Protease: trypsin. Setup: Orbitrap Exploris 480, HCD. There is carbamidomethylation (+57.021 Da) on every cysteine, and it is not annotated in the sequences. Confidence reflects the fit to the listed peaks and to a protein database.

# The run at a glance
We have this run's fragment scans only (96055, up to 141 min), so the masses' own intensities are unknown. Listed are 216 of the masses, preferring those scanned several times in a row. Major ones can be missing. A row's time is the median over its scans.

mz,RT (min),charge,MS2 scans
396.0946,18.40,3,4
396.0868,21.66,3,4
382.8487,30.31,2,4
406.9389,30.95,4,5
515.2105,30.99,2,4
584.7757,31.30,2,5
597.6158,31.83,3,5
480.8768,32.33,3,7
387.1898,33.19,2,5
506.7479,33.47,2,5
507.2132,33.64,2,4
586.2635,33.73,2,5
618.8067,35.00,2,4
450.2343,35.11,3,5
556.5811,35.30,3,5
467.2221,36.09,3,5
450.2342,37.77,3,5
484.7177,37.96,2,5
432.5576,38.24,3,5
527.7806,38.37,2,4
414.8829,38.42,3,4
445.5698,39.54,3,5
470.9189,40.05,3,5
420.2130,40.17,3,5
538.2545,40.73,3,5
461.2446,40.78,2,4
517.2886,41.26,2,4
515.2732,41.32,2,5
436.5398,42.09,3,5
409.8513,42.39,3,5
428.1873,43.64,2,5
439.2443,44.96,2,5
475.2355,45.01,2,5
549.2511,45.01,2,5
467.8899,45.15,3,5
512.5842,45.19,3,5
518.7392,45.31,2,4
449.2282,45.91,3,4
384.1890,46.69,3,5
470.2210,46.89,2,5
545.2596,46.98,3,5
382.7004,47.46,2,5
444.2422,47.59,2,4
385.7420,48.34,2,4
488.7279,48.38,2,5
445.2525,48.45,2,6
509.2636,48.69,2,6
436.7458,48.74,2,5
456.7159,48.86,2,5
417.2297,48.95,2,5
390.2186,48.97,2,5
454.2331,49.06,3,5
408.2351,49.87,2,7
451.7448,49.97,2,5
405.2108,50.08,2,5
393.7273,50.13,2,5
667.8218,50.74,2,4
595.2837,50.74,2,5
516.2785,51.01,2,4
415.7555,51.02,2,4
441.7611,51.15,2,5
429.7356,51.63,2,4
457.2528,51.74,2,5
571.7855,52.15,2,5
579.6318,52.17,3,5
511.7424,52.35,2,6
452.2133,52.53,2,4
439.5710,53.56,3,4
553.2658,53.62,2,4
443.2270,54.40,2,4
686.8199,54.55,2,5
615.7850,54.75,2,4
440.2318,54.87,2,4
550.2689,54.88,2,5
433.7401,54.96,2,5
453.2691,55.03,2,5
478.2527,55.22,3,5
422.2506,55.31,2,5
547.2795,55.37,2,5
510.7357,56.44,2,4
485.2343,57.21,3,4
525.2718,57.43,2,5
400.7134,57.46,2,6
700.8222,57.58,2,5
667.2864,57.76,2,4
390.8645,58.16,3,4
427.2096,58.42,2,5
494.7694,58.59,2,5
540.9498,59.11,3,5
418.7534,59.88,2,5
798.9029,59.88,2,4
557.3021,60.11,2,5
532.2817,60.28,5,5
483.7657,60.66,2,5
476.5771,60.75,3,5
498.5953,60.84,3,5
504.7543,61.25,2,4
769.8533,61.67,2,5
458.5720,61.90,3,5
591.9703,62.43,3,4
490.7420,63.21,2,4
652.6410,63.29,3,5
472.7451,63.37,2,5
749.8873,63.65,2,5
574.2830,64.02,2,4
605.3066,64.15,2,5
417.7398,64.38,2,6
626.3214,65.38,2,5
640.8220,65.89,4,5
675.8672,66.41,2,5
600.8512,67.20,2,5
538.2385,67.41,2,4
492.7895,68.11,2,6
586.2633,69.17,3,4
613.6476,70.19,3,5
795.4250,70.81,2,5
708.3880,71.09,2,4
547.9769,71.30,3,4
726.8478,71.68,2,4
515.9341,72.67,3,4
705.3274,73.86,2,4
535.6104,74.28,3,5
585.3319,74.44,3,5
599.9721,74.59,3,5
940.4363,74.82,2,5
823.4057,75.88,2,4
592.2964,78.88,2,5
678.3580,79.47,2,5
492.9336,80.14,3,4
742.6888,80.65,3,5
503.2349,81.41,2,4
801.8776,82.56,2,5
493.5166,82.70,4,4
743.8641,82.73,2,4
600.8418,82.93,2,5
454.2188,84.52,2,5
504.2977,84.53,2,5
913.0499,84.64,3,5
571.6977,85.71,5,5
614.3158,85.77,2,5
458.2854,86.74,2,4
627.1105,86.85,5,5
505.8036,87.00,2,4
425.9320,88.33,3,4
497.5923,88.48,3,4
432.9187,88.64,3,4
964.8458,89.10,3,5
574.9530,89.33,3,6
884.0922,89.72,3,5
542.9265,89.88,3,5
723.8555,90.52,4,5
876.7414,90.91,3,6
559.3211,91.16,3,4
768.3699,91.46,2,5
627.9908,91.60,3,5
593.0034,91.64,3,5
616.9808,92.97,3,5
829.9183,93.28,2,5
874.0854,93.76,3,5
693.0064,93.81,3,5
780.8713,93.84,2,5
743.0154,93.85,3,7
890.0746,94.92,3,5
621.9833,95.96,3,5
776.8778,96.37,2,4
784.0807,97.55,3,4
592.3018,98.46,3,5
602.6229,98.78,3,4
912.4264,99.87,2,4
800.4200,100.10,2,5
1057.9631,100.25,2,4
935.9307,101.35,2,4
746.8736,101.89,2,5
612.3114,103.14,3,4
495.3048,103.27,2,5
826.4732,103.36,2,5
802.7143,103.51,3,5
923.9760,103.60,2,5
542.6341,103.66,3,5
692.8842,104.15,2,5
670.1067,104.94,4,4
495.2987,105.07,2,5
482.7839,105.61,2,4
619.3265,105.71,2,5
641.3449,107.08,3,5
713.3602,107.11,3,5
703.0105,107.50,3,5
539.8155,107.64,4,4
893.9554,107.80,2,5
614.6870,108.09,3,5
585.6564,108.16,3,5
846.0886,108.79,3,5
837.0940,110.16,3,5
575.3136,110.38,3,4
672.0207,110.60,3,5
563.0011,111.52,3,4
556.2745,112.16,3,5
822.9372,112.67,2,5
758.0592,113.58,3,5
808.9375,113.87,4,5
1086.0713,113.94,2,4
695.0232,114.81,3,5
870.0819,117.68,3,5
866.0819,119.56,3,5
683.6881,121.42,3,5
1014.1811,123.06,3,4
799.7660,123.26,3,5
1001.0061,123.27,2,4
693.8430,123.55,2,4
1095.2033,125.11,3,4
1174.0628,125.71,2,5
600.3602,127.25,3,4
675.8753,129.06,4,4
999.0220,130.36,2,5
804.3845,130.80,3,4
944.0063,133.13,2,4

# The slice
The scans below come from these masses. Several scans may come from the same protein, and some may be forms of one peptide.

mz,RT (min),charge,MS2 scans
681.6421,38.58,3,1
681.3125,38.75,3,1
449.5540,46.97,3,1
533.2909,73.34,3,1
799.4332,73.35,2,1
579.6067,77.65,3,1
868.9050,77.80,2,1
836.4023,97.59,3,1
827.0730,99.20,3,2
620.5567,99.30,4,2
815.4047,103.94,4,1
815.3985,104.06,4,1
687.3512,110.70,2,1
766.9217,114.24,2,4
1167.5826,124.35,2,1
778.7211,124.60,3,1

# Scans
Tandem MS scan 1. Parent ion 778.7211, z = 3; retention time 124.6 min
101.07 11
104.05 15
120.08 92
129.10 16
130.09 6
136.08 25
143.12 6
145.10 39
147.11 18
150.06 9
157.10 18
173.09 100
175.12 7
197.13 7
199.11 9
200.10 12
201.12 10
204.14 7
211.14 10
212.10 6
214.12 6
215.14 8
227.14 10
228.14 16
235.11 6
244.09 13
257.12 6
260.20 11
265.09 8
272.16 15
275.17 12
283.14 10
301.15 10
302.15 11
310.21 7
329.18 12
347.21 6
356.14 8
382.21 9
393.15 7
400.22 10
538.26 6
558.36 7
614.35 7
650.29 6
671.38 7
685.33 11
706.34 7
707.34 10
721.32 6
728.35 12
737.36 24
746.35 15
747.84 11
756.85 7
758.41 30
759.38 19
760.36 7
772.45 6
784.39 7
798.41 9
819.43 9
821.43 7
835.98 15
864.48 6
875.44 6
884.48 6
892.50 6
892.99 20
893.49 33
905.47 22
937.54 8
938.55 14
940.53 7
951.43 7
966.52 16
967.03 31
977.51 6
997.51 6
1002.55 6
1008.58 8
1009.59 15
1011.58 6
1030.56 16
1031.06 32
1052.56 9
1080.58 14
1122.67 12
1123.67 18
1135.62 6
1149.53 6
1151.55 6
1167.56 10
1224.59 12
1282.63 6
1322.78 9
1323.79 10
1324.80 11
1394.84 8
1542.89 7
Likeliest peptide: AQEVNEIVNLGDFFSGPLEAGK
Confidence: 99%
Source protein: DNA repair protein (RL3582, Q1MDA6, Rhizobium johnstonii)
Matched peaks:
m/z 147.11: y1 +K
m/z 204.14: y2 +G
m/z 275.17: y3 +A
m/z 614.35: y6 +PLE
m/z 671.38: y7 +G
m/z 758.41: y8 +S
m/z 905.47: y9 +F
m/z 1052.56: y10 +F
m/z 1167.56: y11 +D
m/z 1224.59: y12 +G
m/z 200.10: b2 +AQ
m/z 784.39: b7
m/z 997.51: b9 +VN
m/z 1282.63: b12 +LGD
m/z 129.10: y1-H2O
m/z 130.09: y1-NH3
m/z 301.15: a3
m/z 101.07: imm. Q
m/z 120.08: imm. F

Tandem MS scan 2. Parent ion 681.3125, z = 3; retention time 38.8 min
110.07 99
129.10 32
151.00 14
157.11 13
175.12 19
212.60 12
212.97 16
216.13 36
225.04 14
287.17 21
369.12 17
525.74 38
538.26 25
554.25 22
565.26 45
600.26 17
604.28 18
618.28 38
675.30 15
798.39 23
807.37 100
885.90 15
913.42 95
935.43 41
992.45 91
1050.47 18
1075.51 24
Likeliest peptide: RPEGCVVDHGQGGSYNGPR
Confidence: 90%
Source protein: Hypothetical exported protein (RL2028, Q1MHP2, Rhizobium johnstonii)
Matched peaks:
m/z 175.12: y1 +R
m/z 807.37: y8
m/z 935.43: y9 +Q
m/z 992.45: y10 +G
m/z 565.26: y11++ +H
m/z 600.26: b5
m/z 798.39: b7 +VV
m/z 913.42: b8 +D
m/z 1050.47: b9 +H
m/z 525.74: b9++
m/z 554.25: b10++ +G
m/z 618.28: b11++ +Q
m/z 675.30: b13++ +GG
m/z 157.11: y1-H2O
m/z 110.07: imm. H

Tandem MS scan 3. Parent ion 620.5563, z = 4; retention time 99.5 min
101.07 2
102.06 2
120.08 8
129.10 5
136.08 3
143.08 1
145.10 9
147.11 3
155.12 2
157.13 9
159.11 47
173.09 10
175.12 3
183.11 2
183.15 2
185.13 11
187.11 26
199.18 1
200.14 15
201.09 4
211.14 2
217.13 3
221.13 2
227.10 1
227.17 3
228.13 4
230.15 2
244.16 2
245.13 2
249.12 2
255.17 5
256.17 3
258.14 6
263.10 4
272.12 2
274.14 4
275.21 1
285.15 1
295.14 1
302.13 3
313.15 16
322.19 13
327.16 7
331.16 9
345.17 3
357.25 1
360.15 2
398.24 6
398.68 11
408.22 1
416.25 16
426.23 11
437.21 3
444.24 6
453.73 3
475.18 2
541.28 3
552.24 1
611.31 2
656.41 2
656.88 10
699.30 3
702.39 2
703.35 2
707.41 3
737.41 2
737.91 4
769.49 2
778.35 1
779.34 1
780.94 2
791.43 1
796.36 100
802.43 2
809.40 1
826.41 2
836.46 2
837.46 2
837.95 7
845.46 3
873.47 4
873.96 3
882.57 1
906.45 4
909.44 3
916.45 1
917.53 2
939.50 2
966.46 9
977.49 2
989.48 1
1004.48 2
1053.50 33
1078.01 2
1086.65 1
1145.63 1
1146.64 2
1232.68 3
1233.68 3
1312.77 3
Likeliest peptide: NLPFDNIYREEVYLCHATPK
Confidence: 90%
Source protein: DNA repair protein (RL3582, Q1MDA6, Rhizobium johnstonii)
Matched peaks:
m/z 147.11: y1 +K
m/z 244.16: y2 +P
m/z 416.25: y4 +AT
m/z 826.41: y7 +LCH
m/z 989.48: y8 +Y
m/z 1004.48: y16++
m/z 1078.01: y17++ +F
m/z 228.13: b2 +NL
m/z 977.49: b8
m/z 129.10: y1-H2O
m/z 398.24: y4-H2O
m/z 809.40: y7-NH3
m/z 200.14: a2
m/z 102.06: imm. E
m/z 120.08: imm. F
m/z 136.08: imm. Y
Probable co-eluting peptide: TAEFTPEGFLLNGKPLK [z=3] - b2 173.09, b3 302.13, y3 357.25, y6 656.41, y7 769.49, y8 882.57, y12 1312.77

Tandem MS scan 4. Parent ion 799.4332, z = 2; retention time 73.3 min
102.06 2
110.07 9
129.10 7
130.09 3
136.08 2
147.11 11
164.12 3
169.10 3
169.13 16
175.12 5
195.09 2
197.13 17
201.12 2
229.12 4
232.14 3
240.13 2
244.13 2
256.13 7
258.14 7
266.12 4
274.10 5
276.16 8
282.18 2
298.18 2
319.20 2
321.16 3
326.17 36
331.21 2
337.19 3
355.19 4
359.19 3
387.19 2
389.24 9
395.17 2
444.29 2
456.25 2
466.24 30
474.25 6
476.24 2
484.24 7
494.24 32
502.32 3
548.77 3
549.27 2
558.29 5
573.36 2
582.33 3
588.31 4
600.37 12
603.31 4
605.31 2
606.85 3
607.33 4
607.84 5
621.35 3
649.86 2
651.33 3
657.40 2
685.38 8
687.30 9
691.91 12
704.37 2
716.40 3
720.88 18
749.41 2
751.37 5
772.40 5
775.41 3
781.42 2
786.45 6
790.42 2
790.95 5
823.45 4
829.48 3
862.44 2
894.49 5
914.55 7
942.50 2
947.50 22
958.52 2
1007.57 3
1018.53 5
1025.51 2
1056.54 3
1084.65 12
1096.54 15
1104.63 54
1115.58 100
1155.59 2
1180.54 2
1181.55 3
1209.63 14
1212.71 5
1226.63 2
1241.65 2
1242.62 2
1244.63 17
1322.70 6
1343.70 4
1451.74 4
Likeliest peptide: VEAGHPLASYAILEK
Confidence: 99%
Source protein: DNA repair protein (RL3582, Q1MDA6, Rhizobium johnstonii)
Matched peaks:
m/z 147.11: y1 +K
m/z 276.16: y2 +E
m/z 389.24: y3 +L
m/z 502.32: y4 +I
m/z 573.36: y5 +A
m/z 823.45: y7 +SY
m/z 894.49: y8 +A
m/z 1007.57: y9 +L
m/z 1104.63: y10 +P
m/z 621.35: y11++ +H
m/z 649.86: y12++ +G
m/z 685.38: y13++ +A
m/z 229.12: b2 +VE
m/z 494.24: b5 +AGH
m/z 704.37: b7 +PL
m/z 775.41: b8 +A
m/z 862.44: b9 +S
m/z 1025.51: b10 +Y
m/z 1096.54: b11 +A
m/z 548.77: b11++
m/z 1209.63: b12 +I
m/z 605.31: b12++
m/z 1322.70: b13 +L
m/z 1451.74: b14 +E
m/z 129.10: y1-H2O
m/z 130.09: y1-NH3
m/z 258.14: y2-H2O
m/z 201.12: a2
m/z 466.24: a5
m/z 790.42: precursor-H2O++
m/z 266.12: internal AGH
m/z 282.18: internal PLA
m/z 603.31: internal PLASYA
m/z 102.06: imm. E
m/z 110.07: imm. H
m/z 136.08: imm. Y
Probable co-eluting peptide: TDGLQGLKENVIVGR [z=2] - y1 175.12, y2 232.14, b3 274.10, y3 331.21, y4 444.29, y6 657.40, y7 786.45, y8 914.55, y10 1084.65, b11 1155.59, y11 1212.71

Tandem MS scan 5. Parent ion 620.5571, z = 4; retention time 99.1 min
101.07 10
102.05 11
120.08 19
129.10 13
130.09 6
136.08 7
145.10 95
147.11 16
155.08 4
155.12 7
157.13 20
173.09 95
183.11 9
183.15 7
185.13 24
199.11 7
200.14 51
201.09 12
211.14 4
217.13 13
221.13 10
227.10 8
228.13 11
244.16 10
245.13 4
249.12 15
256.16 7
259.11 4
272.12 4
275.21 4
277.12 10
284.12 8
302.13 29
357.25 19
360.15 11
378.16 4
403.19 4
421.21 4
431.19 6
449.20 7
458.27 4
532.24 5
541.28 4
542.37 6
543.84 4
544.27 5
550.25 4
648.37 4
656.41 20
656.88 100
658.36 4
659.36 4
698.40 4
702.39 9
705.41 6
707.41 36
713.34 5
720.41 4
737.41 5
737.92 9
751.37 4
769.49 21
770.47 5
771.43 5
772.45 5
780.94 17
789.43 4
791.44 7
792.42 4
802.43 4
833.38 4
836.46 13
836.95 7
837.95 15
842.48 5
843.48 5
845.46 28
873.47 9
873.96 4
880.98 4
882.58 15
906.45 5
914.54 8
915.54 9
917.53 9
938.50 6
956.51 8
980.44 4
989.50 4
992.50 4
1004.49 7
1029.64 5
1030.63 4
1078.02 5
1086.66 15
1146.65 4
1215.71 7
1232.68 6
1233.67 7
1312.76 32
Same precursor as scan 3 and at about the same time. Shared peaks include scan 3's b2, y1, y2, y8, y16++ and y17++.
Likeliest peptide: NLPFDNIYREEVYLCHATPK
Confidence: 90%
Source protein: DNA repair protein (RL3582, Q1MDA6, Rhizobium johnstonii)
Matched peaks:
m/z 147.11: y1 +K
m/z 244.16: y2 +P
m/z 713.34: y6
m/z 989.50: y8 +YL
m/z 1004.49: y16++
m/z 1078.02: y17++ +F
m/z 751.37: y18+++ +P
m/z 228.13: b2 +NL
m/z 129.10: y1-H2O
m/z 130.09: y1-NH3
m/z 200.14: a2
m/z 102.05: imm. E
m/z 120.08: imm. F
m/z 136.08: imm. Y
Probable co-eluting peptide: TAEFTPEGFLLNGKPLK [z=3] - b2 173.09, b3 302.13, y3 357.25, b4 449.20, y5 542.37, b5 550.25, y6 656.41, y7 769.49, y8 882.58, b9 980.44, y10 1086.66, y11 1215.71, y12 1312.76

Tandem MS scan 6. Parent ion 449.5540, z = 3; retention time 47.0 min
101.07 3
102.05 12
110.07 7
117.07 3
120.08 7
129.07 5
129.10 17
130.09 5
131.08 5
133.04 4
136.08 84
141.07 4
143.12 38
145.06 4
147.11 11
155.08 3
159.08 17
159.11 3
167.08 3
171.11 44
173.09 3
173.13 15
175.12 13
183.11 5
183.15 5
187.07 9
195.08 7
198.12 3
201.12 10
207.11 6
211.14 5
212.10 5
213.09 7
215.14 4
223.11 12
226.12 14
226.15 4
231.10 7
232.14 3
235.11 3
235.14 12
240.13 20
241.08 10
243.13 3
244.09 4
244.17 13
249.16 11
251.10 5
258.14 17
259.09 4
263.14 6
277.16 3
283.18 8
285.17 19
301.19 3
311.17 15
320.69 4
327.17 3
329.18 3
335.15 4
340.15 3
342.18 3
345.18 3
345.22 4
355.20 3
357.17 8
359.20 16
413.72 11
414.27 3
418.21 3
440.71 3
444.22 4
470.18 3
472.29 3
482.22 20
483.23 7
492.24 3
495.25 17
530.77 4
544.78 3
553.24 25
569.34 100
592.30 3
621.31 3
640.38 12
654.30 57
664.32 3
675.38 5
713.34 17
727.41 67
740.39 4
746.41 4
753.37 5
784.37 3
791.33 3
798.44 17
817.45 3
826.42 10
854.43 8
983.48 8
Against scan 3, this peptide measures about 1132.56 Da lighter. Shared peaks include that scan's y1, y2 and y7.
Likeliest peptide: EEVYLCHATPK
Confidence: 99%
Source protein: DNA repair protein (RL3582, Q1MDA6, Rhizobium johnstonii)
Matched peaks:
m/z 147.11: y1 +K
m/z 244.17: y2 +P
m/z 345.22: y3 +T
m/z 277.16: y5++ +HA
m/z 713.34: y6 +C
m/z 357.17: y6++
m/z 826.42: y7 +L
m/z 413.72: y7++
m/z 495.25: y8++ +Y
m/z 544.78: y9++ +V
m/z 259.09: b2 +EE
m/z 129.10: y1-H2O
m/z 130.09: y1-NH3
m/z 226.15: y2-H2O
m/z 241.08: b2-H2O
m/z 340.15: b3-H2O
m/z 102.05: a1
m/z 231.10: a2
m/z 470.18: internal CHAT
m/z 482.22: internal LCHA
m/z 110.07: imm. H
m/z 133.04: imm. C(cam)
m/z 136.08: imm. Y
Probable co-eluting peptide: VASAPIPSR [z=2] - b2 171.11, y1 175.12, b3 258.14, b4 329.18, y3 359.20, y4 472.29, y5 569.34, y6 640.38, y7 727.41, y8 798.44

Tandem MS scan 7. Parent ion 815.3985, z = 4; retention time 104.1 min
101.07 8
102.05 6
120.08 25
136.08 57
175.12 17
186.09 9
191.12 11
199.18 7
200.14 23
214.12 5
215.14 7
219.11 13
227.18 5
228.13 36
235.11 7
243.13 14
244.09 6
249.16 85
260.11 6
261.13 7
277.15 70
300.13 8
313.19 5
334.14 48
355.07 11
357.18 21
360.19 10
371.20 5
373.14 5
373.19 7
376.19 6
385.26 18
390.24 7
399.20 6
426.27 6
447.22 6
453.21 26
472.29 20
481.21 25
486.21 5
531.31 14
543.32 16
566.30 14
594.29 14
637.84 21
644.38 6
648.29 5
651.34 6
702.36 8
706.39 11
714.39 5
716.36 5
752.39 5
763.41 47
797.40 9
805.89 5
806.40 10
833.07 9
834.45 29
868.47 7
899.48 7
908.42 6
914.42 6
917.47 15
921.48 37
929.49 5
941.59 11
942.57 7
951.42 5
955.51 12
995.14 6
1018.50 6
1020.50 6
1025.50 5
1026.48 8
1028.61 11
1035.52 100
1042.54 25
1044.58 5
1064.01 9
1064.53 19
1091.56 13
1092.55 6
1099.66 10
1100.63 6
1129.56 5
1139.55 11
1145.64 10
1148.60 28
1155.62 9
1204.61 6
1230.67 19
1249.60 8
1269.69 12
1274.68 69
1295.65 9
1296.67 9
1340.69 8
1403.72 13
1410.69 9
Likeliest peptide: YLIEQDPAAMHASDAAAYGQLSSSHLGWIR
Confidence: 90%
Source protein: DNA repair protein (RL3582, Q1MDA6, Rhizobium johnstonii)
Matched peaks:
m/z 175.12: y1 +R
m/z 531.31: y4 +GWI
m/z 644.38: y5 +L
m/z 868.47: y7 +SH
m/z 955.51: y8 +S
m/z 1042.54: y9 +S
m/z 1155.62: y10 +L
m/z 1340.69: y12 +GQ
m/z 752.39: y13++ +Y
m/z 1064.01: y20++
m/z 1129.56: y21++ +M
m/z 833.07: y24+++ +PAA
m/z 277.15: b2 +YL
m/z 390.24: b3 +I
m/z 1025.50: y9-NH3
m/z 951.42: b18-NH3++
m/z 249.16: a2
m/z 214.12: internal AAA
m/z 373.14: internal EQD
m/z 101.07: imm. Q
m/z 102.05: imm. E
m/z 136.08: imm. Y
Probable co-eluting peptide: FADFINSAGYASPIR [z=2] - b2 219.11, b3 334.14, y3 385.26, y4 472.29, b4 481.21, y5 543.32, y7 763.41, y8 834.45, y9 921.48, y10 1035.52, y11 1148.60, y13 1410.69

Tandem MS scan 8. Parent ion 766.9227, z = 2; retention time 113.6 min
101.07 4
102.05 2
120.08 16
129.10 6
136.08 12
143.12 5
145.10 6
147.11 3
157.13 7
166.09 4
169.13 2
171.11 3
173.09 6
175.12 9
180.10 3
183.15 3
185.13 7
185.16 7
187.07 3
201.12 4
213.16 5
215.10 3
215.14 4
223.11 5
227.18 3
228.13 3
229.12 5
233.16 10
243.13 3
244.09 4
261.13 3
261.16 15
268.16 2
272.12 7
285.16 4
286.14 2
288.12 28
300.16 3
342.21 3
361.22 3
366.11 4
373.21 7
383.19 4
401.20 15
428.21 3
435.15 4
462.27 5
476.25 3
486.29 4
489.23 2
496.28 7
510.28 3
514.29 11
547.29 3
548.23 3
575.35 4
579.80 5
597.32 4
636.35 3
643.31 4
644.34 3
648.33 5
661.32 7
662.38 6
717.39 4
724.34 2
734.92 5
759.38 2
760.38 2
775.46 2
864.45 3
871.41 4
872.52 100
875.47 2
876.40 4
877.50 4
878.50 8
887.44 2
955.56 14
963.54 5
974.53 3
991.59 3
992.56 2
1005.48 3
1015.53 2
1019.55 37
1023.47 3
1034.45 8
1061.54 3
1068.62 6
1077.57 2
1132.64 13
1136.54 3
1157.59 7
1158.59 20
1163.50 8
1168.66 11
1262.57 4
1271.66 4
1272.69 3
Likeliest peptide: TADLLM(+15.99)PLSLTSVR
Confidence: 99%
Source protein: DNA repair protein (RL3582, Q1MDA6, Rhizobium johnstonii)
Matched peaks:
m/z 175.12: y1 +R
m/z 361.22: y3 +SV
m/z 462.27: y4 +T
m/z 575.35: y5 +L
m/z 662.38: y6 +S
m/z 775.46: y7 +L
m/z 872.52: y8 +P
m/z 1019.55: y9 +M(+15.99)
m/z 510.28: y9++
m/z 1132.64: y10 +L
m/z 173.09: b2 +TA
m/z 288.12: b3 +D
m/z 401.20: b4 +L
m/z 514.29: b5 +L
m/z 661.32: b6 +M(+15.99)
m/z 955.56: y9-CH4SO
m/z 383.19: b4-H2O
m/z 496.28: b5-H2O
m/z 643.31: b6-H2O
m/z 145.10: a2
m/z 373.21: a4
m/z 734.92: precursor-CH4SO++
m/z 187.07: internal AD
m/z 201.12: internal LS
m/z 215.14: internal LT
m/z 227.18: internal LL
m/z 229.12: internal DL
m/z 261.13: internal LM(+15.99)
m/z 300.16: internal ADL
m/z 489.23: internal DLLM(+15.99)

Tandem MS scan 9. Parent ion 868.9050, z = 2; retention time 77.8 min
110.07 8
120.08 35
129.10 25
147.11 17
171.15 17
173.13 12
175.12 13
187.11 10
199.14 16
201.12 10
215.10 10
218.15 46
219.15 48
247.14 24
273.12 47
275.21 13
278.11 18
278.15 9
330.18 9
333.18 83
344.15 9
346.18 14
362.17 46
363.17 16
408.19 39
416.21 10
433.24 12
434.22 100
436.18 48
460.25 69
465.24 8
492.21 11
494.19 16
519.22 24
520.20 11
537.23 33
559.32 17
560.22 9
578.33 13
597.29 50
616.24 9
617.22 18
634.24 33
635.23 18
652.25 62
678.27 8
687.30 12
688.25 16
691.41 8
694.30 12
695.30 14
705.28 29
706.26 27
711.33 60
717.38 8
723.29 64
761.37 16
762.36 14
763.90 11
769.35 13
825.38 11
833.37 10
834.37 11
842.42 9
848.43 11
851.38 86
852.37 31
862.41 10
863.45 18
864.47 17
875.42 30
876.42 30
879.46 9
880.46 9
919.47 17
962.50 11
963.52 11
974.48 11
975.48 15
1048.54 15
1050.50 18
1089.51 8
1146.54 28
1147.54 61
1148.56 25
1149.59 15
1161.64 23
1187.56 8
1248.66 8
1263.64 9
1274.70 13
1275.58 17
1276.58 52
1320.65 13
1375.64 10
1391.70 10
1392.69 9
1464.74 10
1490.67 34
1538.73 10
Likeliest peptide: TVAYDHMAMSALAAER
Confidence: 90%
Source protein: DNA repair protein (RL3582, Q1MDA6, Rhizobium johnstonii)
Matched peaks:
m/z 175.12: y1 +R
m/z 559.32: y5
m/z 717.38: y7 +SA
m/z 848.43: y8 +M
m/z 919.47: y9 +A
m/z 1050.50: y10 +M
m/z 1187.56: y11 +H
m/z 201.12: b2 +TV
m/z 687.30: b6
m/z 416.21: y8-NH3++
m/z 436.18: b8-H2O++
m/z 173.13: a2
m/z 110.07: imm. H
Probable co-eluting peptide: FVDVEGDVNSDVPSTR [z=2] - b2 247.14, y4 460.25, y7 761.37, y8 875.42, y9 974.48, y10 1089.51, y11 1146.54, y12 1275.58

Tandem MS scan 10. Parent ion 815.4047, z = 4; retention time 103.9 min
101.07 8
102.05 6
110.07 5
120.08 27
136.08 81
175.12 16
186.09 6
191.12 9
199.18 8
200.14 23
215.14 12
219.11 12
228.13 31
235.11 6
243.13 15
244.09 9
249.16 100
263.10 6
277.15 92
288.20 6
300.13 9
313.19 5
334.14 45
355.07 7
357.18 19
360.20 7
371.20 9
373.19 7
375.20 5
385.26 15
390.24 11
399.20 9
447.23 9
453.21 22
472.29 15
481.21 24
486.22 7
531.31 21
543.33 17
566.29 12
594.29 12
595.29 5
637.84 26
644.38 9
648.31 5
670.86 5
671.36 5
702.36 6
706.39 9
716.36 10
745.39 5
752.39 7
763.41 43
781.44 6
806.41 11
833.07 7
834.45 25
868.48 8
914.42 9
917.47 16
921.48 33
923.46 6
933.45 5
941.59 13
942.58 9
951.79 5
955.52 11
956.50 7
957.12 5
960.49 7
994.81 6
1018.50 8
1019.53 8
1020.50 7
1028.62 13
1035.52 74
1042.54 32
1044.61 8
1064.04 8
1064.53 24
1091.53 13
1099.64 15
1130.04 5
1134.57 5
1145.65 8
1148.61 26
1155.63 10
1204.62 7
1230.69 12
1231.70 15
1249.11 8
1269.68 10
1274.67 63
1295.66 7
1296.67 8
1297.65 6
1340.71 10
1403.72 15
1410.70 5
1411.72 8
The same precursor as scan 7 and at about the same time. Shared peaks include that scan's y5, y7, y8, y9, y10, y12, y13++ and y24+++.
Likeliest peptide: YLIEQDPAAMHASDAAAYGQLSSSHLGWIR
Confidence: 90%
Source protein: DNA repair protein (RL3582, Q1MDA6, Rhizobium johnstonii)
Matched peaks:
m/z 175.12: y1 +R
m/z 288.20: y2 +I
m/z 531.31: y4 +GW
m/z 644.38: y5 +L
m/z 781.44: y6 +H
m/z 868.48: y7 +S
m/z 955.52: y8 +S
m/z 1042.54: y9 +S
m/z 1155.63: y10 +L
m/z 1340.71: y12 +GQ
m/z 670.86: y12++
m/z 752.39: y13++ +Y
m/z 1249.11: y24++
m/z 833.07: y24+++
m/z 957.12: y27+++ +EQD
m/z 994.81: y28+++ +I
m/z 277.15: b2 +YL
m/z 390.24: b3 +I
m/z 249.16: a2
m/z 486.22: internal IEQD
m/z 101.07: imm. Q
m/z 102.05: imm. E
m/z 110.07: imm. H
m/z 136.08: imm. Y
m/z 671.36: y12++ 13C
Probable co-eluting peptide: FADFINSAGYASPIR [z=2] - b2 219.11, b3 334.14, y3 385.26, y4 472.29, b4 481.21, y5 543.33, b5 594.29, y6 706.39, y7 763.41, y8 834.45, y9 921.48, y10 1035.52, y11 1148.61, y13 1410.70

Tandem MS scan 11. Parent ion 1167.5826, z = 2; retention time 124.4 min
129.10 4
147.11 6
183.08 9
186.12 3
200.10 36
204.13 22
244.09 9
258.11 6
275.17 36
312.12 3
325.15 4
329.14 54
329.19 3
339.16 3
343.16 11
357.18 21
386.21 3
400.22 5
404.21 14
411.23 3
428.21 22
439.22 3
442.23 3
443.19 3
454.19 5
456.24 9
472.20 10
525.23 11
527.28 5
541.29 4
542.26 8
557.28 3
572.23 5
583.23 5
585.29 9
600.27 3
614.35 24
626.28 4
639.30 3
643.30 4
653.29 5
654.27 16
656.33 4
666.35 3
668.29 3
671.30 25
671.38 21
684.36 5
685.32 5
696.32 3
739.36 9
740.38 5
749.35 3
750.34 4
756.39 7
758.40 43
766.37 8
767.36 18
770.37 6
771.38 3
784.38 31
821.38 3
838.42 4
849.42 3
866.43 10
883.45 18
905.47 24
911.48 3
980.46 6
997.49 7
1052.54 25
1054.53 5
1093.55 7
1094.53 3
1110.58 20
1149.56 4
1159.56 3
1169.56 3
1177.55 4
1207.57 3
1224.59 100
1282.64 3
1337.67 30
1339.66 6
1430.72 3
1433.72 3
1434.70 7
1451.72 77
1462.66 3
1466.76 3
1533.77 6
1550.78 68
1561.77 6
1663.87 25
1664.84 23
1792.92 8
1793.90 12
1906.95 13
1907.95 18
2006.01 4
The same neutral mass as scan 1, at another charge and at about the same time. Recurring here: that scan's y1, y2, y3, y6, y8, y9, y10 and y12.
Likeliest peptide: AQEVNEIVNLGDFFSGPLEAGK
Confidence: 99%
Source protein: DNA repair protein (RL3582, Q1MDA6, Rhizobium johnstonii)
Matched peaks:
m/z 147.11: y1 +K
m/z 204.13: y2 +G
m/z 275.17: y3 +A
m/z 404.21: y4 +E
m/z 614.35: y6 +PL
m/z 758.40: y8 +SG
m/z 905.47: y9 +F
m/z 1052.54: y10 +F
m/z 1224.59: y12 +GD
m/z 1337.67: y13 +L
m/z 1451.72: y14 +N
m/z 1550.78: y15 +V
m/z 1663.87: y16 +I
m/z 1792.92: y17 +E
m/z 1906.95: y18 +N
m/z 2006.01: y19 +V
m/z 200.10: b2 +AQ
m/z 329.14: b3 +E
m/z 428.21: b4 +V
m/z 542.26: b5 +N
m/z 671.30: b6 +E
m/z 784.38: b7 +I
m/z 883.45: b8 +V
m/z 997.49: b9 +N
m/z 1110.58: b10 +L
m/z 129.10: y1-H2O
m/z 186.12: y2-H2O
m/z 386.21: y4-H2O
m/z 1149.56: y11-H2O
m/z 1207.57: y12-NH3
m/z 1434.70: y14-NH3
m/z 1533.77: y15-NH3
m/z 183.08: b2-NH3
m/z 312.12: b3-NH3
m/z 525.23: b5-NH3
m/z 653.29: b6-H2O
m/z 654.27: b6-NH3
m/z 766.37: b7-H2O
m/z 767.36: b7-NH3
m/z 866.43: b8-NH3
m/z 980.46: b9-NH3
m/z 1093.55: b10-NH3
m/z 400.22: a4
m/z 756.39: a7
m/z 244.09: internal NE
m/z 258.11: internal QE
m/z 325.15: internal EVN-H2O
m/z 339.16: internal QEV-H2O
m/z 343.16: internal EVN
m/z 357.18: internal QEV
m/z 456.24: internal VNEI
m/z 472.20: internal EVNE
m/z 1907.95: y18 13C

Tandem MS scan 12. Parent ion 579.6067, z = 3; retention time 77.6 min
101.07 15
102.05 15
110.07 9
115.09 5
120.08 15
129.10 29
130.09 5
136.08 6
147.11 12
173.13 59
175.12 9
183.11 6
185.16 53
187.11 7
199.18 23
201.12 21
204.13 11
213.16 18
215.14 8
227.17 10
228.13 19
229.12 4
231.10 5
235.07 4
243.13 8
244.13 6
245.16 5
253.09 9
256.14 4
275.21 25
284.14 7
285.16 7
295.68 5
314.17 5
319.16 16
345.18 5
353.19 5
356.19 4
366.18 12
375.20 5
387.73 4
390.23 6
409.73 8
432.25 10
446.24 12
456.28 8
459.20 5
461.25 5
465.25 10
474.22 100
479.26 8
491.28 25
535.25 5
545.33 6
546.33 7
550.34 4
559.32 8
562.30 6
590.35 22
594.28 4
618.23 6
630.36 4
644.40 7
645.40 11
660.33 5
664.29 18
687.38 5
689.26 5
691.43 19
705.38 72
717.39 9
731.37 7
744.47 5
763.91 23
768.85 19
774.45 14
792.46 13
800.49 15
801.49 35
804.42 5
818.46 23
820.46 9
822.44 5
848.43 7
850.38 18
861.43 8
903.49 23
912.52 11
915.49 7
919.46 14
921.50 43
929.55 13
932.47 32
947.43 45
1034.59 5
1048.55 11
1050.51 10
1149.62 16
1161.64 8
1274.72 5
Same neutral mass as scan 9, at another charge and at about the same time. Recurring here: that scan's b2, y1, y5, y7, y8, y9 and y10.
Likeliest peptide: TVAYDHMAMSALAAER
Confidence: 90%
Source protein: DNA repair protein (RL3582, Q1MDA6, Rhizobium johnstonii)
Matched peaks:
m/z 175.12: y1 +R
m/z 375.20: y3 +AE
m/z 446.24: y4 +A
m/z 559.32: y5 +L
m/z 630.36: y6 +A
m/z 717.39: y7 +S
m/z 848.43: y8 +M
m/z 919.46: y9 +A
m/z 1050.51: y10 +M
m/z 594.28: y11++ +H
m/z 768.85: y14++ +AYD
m/z 201.12: b2 +TV
m/z 183.11: b2-H2O
m/z 173.13: a2
m/z 102.05: imm. E
m/z 110.07: imm. H
m/z 136.08: imm. Y
Probable co-eluting peptide: VIDHLLTEIDVTDKK [z=3] - y1 147.11, b2 213.16, y2 275.21, y3 390.23, b4 465.25, y4 491.28, y5 590.35, y6 705.38, b7 792.46, y7 818.46, b8 921.50, b9 1034.59, y9 1048.55, b10 1149.62, y11 1274.72

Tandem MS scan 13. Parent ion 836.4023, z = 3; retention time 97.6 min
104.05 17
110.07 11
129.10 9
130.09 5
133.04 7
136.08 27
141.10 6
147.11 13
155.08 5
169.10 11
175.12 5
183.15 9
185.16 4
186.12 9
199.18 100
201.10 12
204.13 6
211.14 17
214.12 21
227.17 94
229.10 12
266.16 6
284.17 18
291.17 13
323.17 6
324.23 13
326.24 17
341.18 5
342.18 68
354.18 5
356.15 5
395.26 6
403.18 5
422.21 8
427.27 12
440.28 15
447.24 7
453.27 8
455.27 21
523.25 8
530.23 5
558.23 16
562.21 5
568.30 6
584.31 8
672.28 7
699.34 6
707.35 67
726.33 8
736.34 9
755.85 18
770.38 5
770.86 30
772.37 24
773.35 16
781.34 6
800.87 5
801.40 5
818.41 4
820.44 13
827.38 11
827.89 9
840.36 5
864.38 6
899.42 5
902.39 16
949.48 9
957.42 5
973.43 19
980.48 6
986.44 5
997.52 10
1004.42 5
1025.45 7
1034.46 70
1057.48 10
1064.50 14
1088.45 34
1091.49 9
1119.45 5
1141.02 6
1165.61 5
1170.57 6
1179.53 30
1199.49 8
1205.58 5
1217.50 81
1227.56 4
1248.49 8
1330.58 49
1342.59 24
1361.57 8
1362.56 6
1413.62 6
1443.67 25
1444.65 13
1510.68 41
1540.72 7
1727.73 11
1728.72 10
Likeliest peptide: LIVNPGSVGCPAYDDELPYYHK
Confidence: 99%
Source protein: DNA repair protein (RL3582, Q1MDA6, Rhizobium johnstonii)
Matched peaks:
m/z 147.11: y1 +K
m/z 284.17: y2 +H
m/z 447.24: y3 +Y
m/z 707.35: y5 +PY
m/z 354.18: y5++
m/z 820.44: y6 +L
m/z 949.48: y7 +E
m/z 1064.50: y8 +D
m/z 1179.53: y9 +D
m/z 1342.59: y10 +Y
m/z 1413.62: y11 +A
m/z 1510.68: y12 +P
m/z 755.85: y12++
m/z 1727.73: y14 +GC
m/z 864.38: y14++
m/z 957.42: y16++ +SV
m/z 1034.46: y18++ +PG
m/z 1091.49: y19++ +N
m/z 1141.02: y20++ +V
m/z 227.17: b2 +LI
m/z 326.24: b3 +V
m/z 440.28: b4 +N
m/z 997.52: b10
m/z 1165.61: b12 +PA
m/z 129.10: y1-H2O
m/z 130.09: y1-NH3
m/z 266.16: y2-H2O
m/z 1025.45: y18-H2O++
m/z 980.48: b10-NH3
m/z 1540.72: b15-H2O
m/z 199.18: a2
m/z 141.10: internal PA-CO
m/z 155.08: internal PG
m/z 169.10: internal PA
m/z 183.15: internal LP-CO
m/z 186.12: internal VN-CO
m/z 211.14: internal LP
m/z 214.12: internal VN
m/z 341.18: internal PGSV
m/z 558.23: internal PGSVGC
m/z 562.21: internal PAYDD
m/z 110.07: imm. H
m/z 133.04: imm. C(cam)
m/z 136.08: imm. Y

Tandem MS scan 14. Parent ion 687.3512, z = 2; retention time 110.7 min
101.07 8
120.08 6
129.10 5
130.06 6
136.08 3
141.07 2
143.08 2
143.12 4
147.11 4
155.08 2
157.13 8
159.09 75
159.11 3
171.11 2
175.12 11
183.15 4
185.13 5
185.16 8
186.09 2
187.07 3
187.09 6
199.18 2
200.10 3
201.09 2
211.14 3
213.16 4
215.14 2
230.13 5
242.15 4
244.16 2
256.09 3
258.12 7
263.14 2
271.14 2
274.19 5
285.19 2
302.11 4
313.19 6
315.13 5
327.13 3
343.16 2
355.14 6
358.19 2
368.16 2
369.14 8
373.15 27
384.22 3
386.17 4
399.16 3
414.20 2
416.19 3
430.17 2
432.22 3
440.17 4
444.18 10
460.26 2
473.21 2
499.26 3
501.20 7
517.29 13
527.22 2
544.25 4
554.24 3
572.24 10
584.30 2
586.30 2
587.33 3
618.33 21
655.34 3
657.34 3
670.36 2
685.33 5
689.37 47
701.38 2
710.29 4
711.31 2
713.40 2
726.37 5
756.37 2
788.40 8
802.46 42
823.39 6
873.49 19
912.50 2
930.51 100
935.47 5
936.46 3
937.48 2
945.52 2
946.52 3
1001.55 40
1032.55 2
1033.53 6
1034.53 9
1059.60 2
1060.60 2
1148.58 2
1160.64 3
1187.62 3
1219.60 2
Likeliest peptide: ADWAGALATGWVR
Confidence: 99%
Source protein: DNA repair protein (RL3582, Q1MDA6, Rhizobium johnstonii)
Matched peaks:
m/z 175.12: y1 +R
m/z 274.19: y2 +V
m/z 460.26: y3 +W
m/z 517.29: y4 +G
m/z 618.33: y5 +T
m/z 689.37: y6 +A
m/z 802.46: y7 +L
m/z 873.49: y8 +A
m/z 930.51: y9 +G
m/z 1001.55: y10 +A
m/z 1187.62: y11 +W
m/z 187.07: b2 +AD
m/z 373.15: b3 +W
m/z 444.18: b4 +A
m/z 501.20: b5 +G
m/z 572.24: b6 +A
m/z 685.33: b7 +L
m/z 756.37: b8 +A
m/z 912.50: y9-H2O
m/z 355.14: b3-H2O
m/z 554.24: b6-H2O
m/z 416.19: a4
m/z 473.21: a5
m/z 544.25: a6
m/z 657.34: a7
m/z 200.10: internal AGA
m/z 230.13: internal WA-CO
m/z 242.15: internal GAL
m/z 258.12: internal WA
m/z 302.11: internal DW
m/z 430.17: internal DWAG
m/z 159.09: imm. W
Probable co-eluting peptide: ALQAAEAAIANPLLDETSMK [z=3] - y1 147.11, b2 185.13, b3 313.19, b4 384.22, b7 655.34, b8 726.37, y7 823.39, y8 936.46, y9 1033.53

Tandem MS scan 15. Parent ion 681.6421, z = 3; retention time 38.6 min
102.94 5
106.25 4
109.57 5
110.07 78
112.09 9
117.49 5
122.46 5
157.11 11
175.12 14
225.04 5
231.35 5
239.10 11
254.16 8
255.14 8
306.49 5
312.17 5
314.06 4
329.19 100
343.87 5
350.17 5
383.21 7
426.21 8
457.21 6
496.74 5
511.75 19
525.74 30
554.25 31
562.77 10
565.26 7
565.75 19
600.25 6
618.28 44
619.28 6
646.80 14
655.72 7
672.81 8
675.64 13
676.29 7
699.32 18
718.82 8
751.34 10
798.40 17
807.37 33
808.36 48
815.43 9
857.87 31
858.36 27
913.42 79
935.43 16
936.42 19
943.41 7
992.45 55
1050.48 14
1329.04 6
Against scan 2, the neutral mass is about 0.99 Da heavier. Recurring here: that scan's b5, b7, b8, b9, b9++, b10++, b11++ and y1. Moved by the same mass, divided by the ion's charge: scan 2's y8 to 808.36, y9 to 936.42, y11++ to 565.75.
Likeliest peptide: RPEGCVVDHGQGGSYN(+0.98)GPR
Confidence: 98%
Source protein: Hypothetical exported protein (RL2028, Q1MHP2, Rhizobium johnstonii)
Matched peaks:
m/z 175.12: y1 +R
m/z 329.19: y3 +GP
m/z 751.34: y7
m/z 808.36: y8 +G
m/z 936.42: y9 +Q
m/z 565.75: y11++ +HG
m/z 672.81: y13++ +VD
m/z 254.16: b2 +RP
m/z 383.21: b3 +E
m/z 600.25: b5 +GC
m/z 699.32: b6 +V
m/z 350.17: b6++
m/z 798.40: b7 +V
m/z 913.42: b8 +D
m/z 457.21: b8++
m/z 1050.48: b9 +H
m/z 525.74: b9++
m/z 554.25: b10++ +G
m/z 618.28: b11++ +Q
m/z 646.80: b12++ +G
m/z 718.82: b14++ +GS
m/z 857.87: b16++ +YN(+0.98)
m/z 157.11: y1-H2O
m/z 255.14: y2-NH3
m/z 312.17: y3-NH3
m/z 676.29: y6-H2O
m/z 675.64: precursor-H2O+++
m/z 110.07: imm. H
m/z 112.09: imm. R-NH3

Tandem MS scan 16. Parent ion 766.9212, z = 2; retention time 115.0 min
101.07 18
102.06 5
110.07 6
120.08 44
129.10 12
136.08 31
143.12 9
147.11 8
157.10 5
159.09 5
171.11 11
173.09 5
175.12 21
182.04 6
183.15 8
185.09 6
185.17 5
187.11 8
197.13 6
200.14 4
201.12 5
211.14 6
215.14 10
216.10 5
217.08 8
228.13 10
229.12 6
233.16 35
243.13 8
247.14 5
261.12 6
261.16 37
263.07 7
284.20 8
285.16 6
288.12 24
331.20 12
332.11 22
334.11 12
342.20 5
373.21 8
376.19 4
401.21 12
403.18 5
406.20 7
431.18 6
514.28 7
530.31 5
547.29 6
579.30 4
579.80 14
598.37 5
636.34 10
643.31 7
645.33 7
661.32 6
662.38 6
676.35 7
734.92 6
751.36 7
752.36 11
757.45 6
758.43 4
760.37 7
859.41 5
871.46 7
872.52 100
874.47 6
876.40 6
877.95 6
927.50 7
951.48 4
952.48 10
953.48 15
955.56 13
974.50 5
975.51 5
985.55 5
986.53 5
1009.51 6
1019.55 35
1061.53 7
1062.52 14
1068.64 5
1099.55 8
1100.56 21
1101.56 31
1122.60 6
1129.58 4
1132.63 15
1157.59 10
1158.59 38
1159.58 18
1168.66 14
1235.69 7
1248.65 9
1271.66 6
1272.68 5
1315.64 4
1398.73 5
The same precursor as scan 8. Shared peaks include that scan's b4, b5, b6, y1, y6, y8, y9 and y10.
Likeliest peptide: TADLLM(+15.99)PLSLTSVR
Confidence: 99%
Source protein: DNA repair protein (RL3582, Q1MDA6, Rhizobium johnstonii)
Matched peaks:
m/z 175.12: y1 +R
m/z 662.38: y6
m/z 872.52: y8 +PL
m/z 1019.55: y9 +M(+15.99)
m/z 1132.63: y10 +L
m/z 173.09: b2 +TA
m/z 288.12: b3 +D
m/z 401.21: b4 +L
m/z 514.28: b5 +L
m/z 661.32: b6 +M(+15.99)
m/z 871.46: b8 +PL
m/z 757.45: y7-H2O
m/z 758.43: y7-NH3
m/z 955.56: y9-CH4SO
m/z 1068.64: y10-CH4SO
m/z 643.31: b6-H2O
m/z 373.21: a4
m/z 734.92: precursor-CH4SO++
m/z 342.20: internal DLL

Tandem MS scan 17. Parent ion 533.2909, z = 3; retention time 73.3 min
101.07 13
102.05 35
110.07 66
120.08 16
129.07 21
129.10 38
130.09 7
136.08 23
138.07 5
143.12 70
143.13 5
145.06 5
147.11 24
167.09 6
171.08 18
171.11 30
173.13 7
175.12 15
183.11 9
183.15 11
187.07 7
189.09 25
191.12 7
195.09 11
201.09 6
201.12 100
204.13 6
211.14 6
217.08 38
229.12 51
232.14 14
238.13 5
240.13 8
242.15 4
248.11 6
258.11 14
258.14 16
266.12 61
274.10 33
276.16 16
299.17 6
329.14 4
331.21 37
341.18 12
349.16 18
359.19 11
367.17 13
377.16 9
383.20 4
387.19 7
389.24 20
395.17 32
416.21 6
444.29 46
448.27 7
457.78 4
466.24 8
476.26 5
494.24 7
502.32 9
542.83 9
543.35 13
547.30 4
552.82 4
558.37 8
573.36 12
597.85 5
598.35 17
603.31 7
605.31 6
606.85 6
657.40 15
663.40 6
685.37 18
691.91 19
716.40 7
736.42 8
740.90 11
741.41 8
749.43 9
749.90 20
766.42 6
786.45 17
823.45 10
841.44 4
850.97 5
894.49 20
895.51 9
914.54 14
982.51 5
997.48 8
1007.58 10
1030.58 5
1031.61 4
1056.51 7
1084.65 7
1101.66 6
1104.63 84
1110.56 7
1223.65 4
Same neutral mass as scan 4, at another charge and at about the same time. Shared peaks include that scan's y3, y4, y5, y7, y8, y9, y10 and y13++.
Likeliest peptide: VEAGHPLASYAILEK
Confidence: 99%
Source protein: DNA repair protein (RL3582, Q1MDA6, Rhizobium johnstonii)
Matched peaks:
m/z 147.11: y1 +K
m/z 276.16: y2 +E
m/z 389.24: y3 +L
m/z 502.32: y4 +I
m/z 573.36: y5 +A
m/z 736.42: y6 +Y
m/z 823.45: y7 +S
m/z 894.49: y8 +A
m/z 1007.58: y9 +L
m/z 1104.63: y10 +P
m/z 552.82: y10++
m/z 685.37: y13++ +AGH
m/z 749.90: y14++ +E
m/z 229.12: b2 +VE
m/z 494.24: b5 +AGH
m/z 129.10: y1-H2O
m/z 130.09: y1-NH3
m/z 258.14: y2-H2O
m/z 740.90: y14-H2O++
m/z 201.12: a2
m/z 466.24: a5
m/z 258.11: internal EAG
m/z 266.12: internal AGH
m/z 395.17: internal EAGH
m/z 102.05: imm. E
m/z 110.07: imm. H
m/z 136.08: imm. Y
Probable co-eluting peptide: TDGLQGLKENVIVGR [z=3] - y1 175.12, b2 217.08, y2 232.14, b3 274.10, y3 331.21, b4 387.19, y4 444.29, y6 657.40, y7 786.45, y8 914.54

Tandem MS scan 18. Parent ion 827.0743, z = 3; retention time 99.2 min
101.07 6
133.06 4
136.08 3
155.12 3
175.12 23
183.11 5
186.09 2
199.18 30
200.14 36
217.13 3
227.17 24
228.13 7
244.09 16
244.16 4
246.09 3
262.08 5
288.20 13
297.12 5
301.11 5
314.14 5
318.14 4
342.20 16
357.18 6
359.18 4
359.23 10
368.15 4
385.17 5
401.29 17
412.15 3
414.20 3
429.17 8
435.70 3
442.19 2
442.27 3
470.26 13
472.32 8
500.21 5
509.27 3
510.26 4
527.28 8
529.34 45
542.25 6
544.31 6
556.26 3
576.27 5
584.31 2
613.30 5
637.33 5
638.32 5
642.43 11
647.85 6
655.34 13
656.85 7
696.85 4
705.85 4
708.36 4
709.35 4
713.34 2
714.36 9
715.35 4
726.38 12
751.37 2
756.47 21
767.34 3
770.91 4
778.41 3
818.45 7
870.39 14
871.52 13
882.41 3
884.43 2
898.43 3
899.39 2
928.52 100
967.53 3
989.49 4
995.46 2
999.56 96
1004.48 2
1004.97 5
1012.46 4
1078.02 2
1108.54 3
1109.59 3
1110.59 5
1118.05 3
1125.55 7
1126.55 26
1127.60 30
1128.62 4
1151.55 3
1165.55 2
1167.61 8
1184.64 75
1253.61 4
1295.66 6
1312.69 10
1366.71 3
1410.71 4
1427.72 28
Same neutral mass as scan 5, at another charge and at about the same time. Recurring here: scan 5's b2, y2, y6, y8, y16++, y17++ and y18+++.
Likeliest peptide: NLPFDNIYREEVYLCHATPK
Confidence: 90%
Source protein: DNA repair protein (RL3582, Q1MDA6, Rhizobium johnstonii)
Matched peaks:
m/z 244.16: y2 +PK
m/z 713.34: y6
m/z 357.18: y6++
m/z 989.49: y8 +YL
m/z 1004.48: y16++
m/z 1078.02: y17++ +F
m/z 1126.55: y18++ +P
m/z 751.37: y18+++
m/z 228.13: b2 +NL
m/z 995.46: y16-H2O++
m/z 1118.05: y18-NH3++
m/z 200.14: a2
m/z 136.08: imm. Y
Probable co-eluting peptide: LLDQGQAGDNIGALIR [z=2] - y1 175.12, b2 227.17, y2 288.20, b3 342.20, y3 401.29, b4 470.26, y4 472.32, b5 527.28, y5 529.34, y6 642.43, b6 655.34, b7 726.38, y7 756.47, y9 928.52, y10 999.56, b11 1125.55, y12 1184.64, b13 1253.61, y13 1312.69, y14 1427.72

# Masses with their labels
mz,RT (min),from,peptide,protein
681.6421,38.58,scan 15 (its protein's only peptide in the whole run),RPEGCVVDHGQGGSYN(+0.98)GPR,Hypothetical exported protein (Q1MHP2) (rests on one peptide)
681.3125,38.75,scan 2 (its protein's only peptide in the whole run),RPEGCVVDHGQGGSYNGPR,Hypothetical exported protein (Q1MHP2) (rests on one peptide)
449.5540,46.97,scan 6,EEVYLCHATPK,DNA repair protein (Q1MDA6)
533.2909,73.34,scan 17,VEAGHPLASYAILEK,DNA repair protein (Q1MDA6)
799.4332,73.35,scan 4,VEAGHPLASYAILEK,DNA repair protein (Q1MDA6)
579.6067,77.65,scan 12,TVAYDHMAMSALAAER,DNA repair protein (Q1MDA6)
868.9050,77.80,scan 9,TVAYDHMAMSALAAER,DNA repair protein (Q1MDA6)
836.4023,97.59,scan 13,LIVNPGSVGCPAYDDELPYYHK,DNA repair protein (Q1MDA6)
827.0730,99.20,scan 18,NLPFDNIYREEVYLCHATPK,DNA repair protein (Q1MDA6)
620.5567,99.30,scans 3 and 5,NLPFDNIYREEVYLCHATPK,DNA repair protein (Q1MDA6)
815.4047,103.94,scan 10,YLIEQDPAAMHASDAAAYGQLSSSHLGWIR,DNA repair protein (Q1MDA6)
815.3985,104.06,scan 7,YLIEQDPAAMHASDAAAYGQLSSSHLGWIR,DNA repair protein (Q1MDA6)
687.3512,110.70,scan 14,ADWAGALATGWVR,DNA repair protein (Q1MDA6)
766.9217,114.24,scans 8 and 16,TADLLM(+15.99)PLSLTSVR,DNA repair protein (Q1MDA6)
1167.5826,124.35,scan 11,AQEVNEIVNLGDFFSGPLEAGK,DNA repair protein (Q1MDA6)
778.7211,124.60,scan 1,AQEVNEIVNLGDFFSGPLEAGK,DNA repair protein (Q1MDA6)

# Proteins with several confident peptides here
- Scans 1, 3, 4, 5, 6, 7, 8, 9, 10, 11, 12, 13, 14, 16, 17 and 18: 9 peptides of DNA repair protein (RL3582, Q1MDA6, Rhizobium johnstonii). These scans cover residues 25-60, 66-115, 169-205, 216-231 and 234-246 of its 246 residues.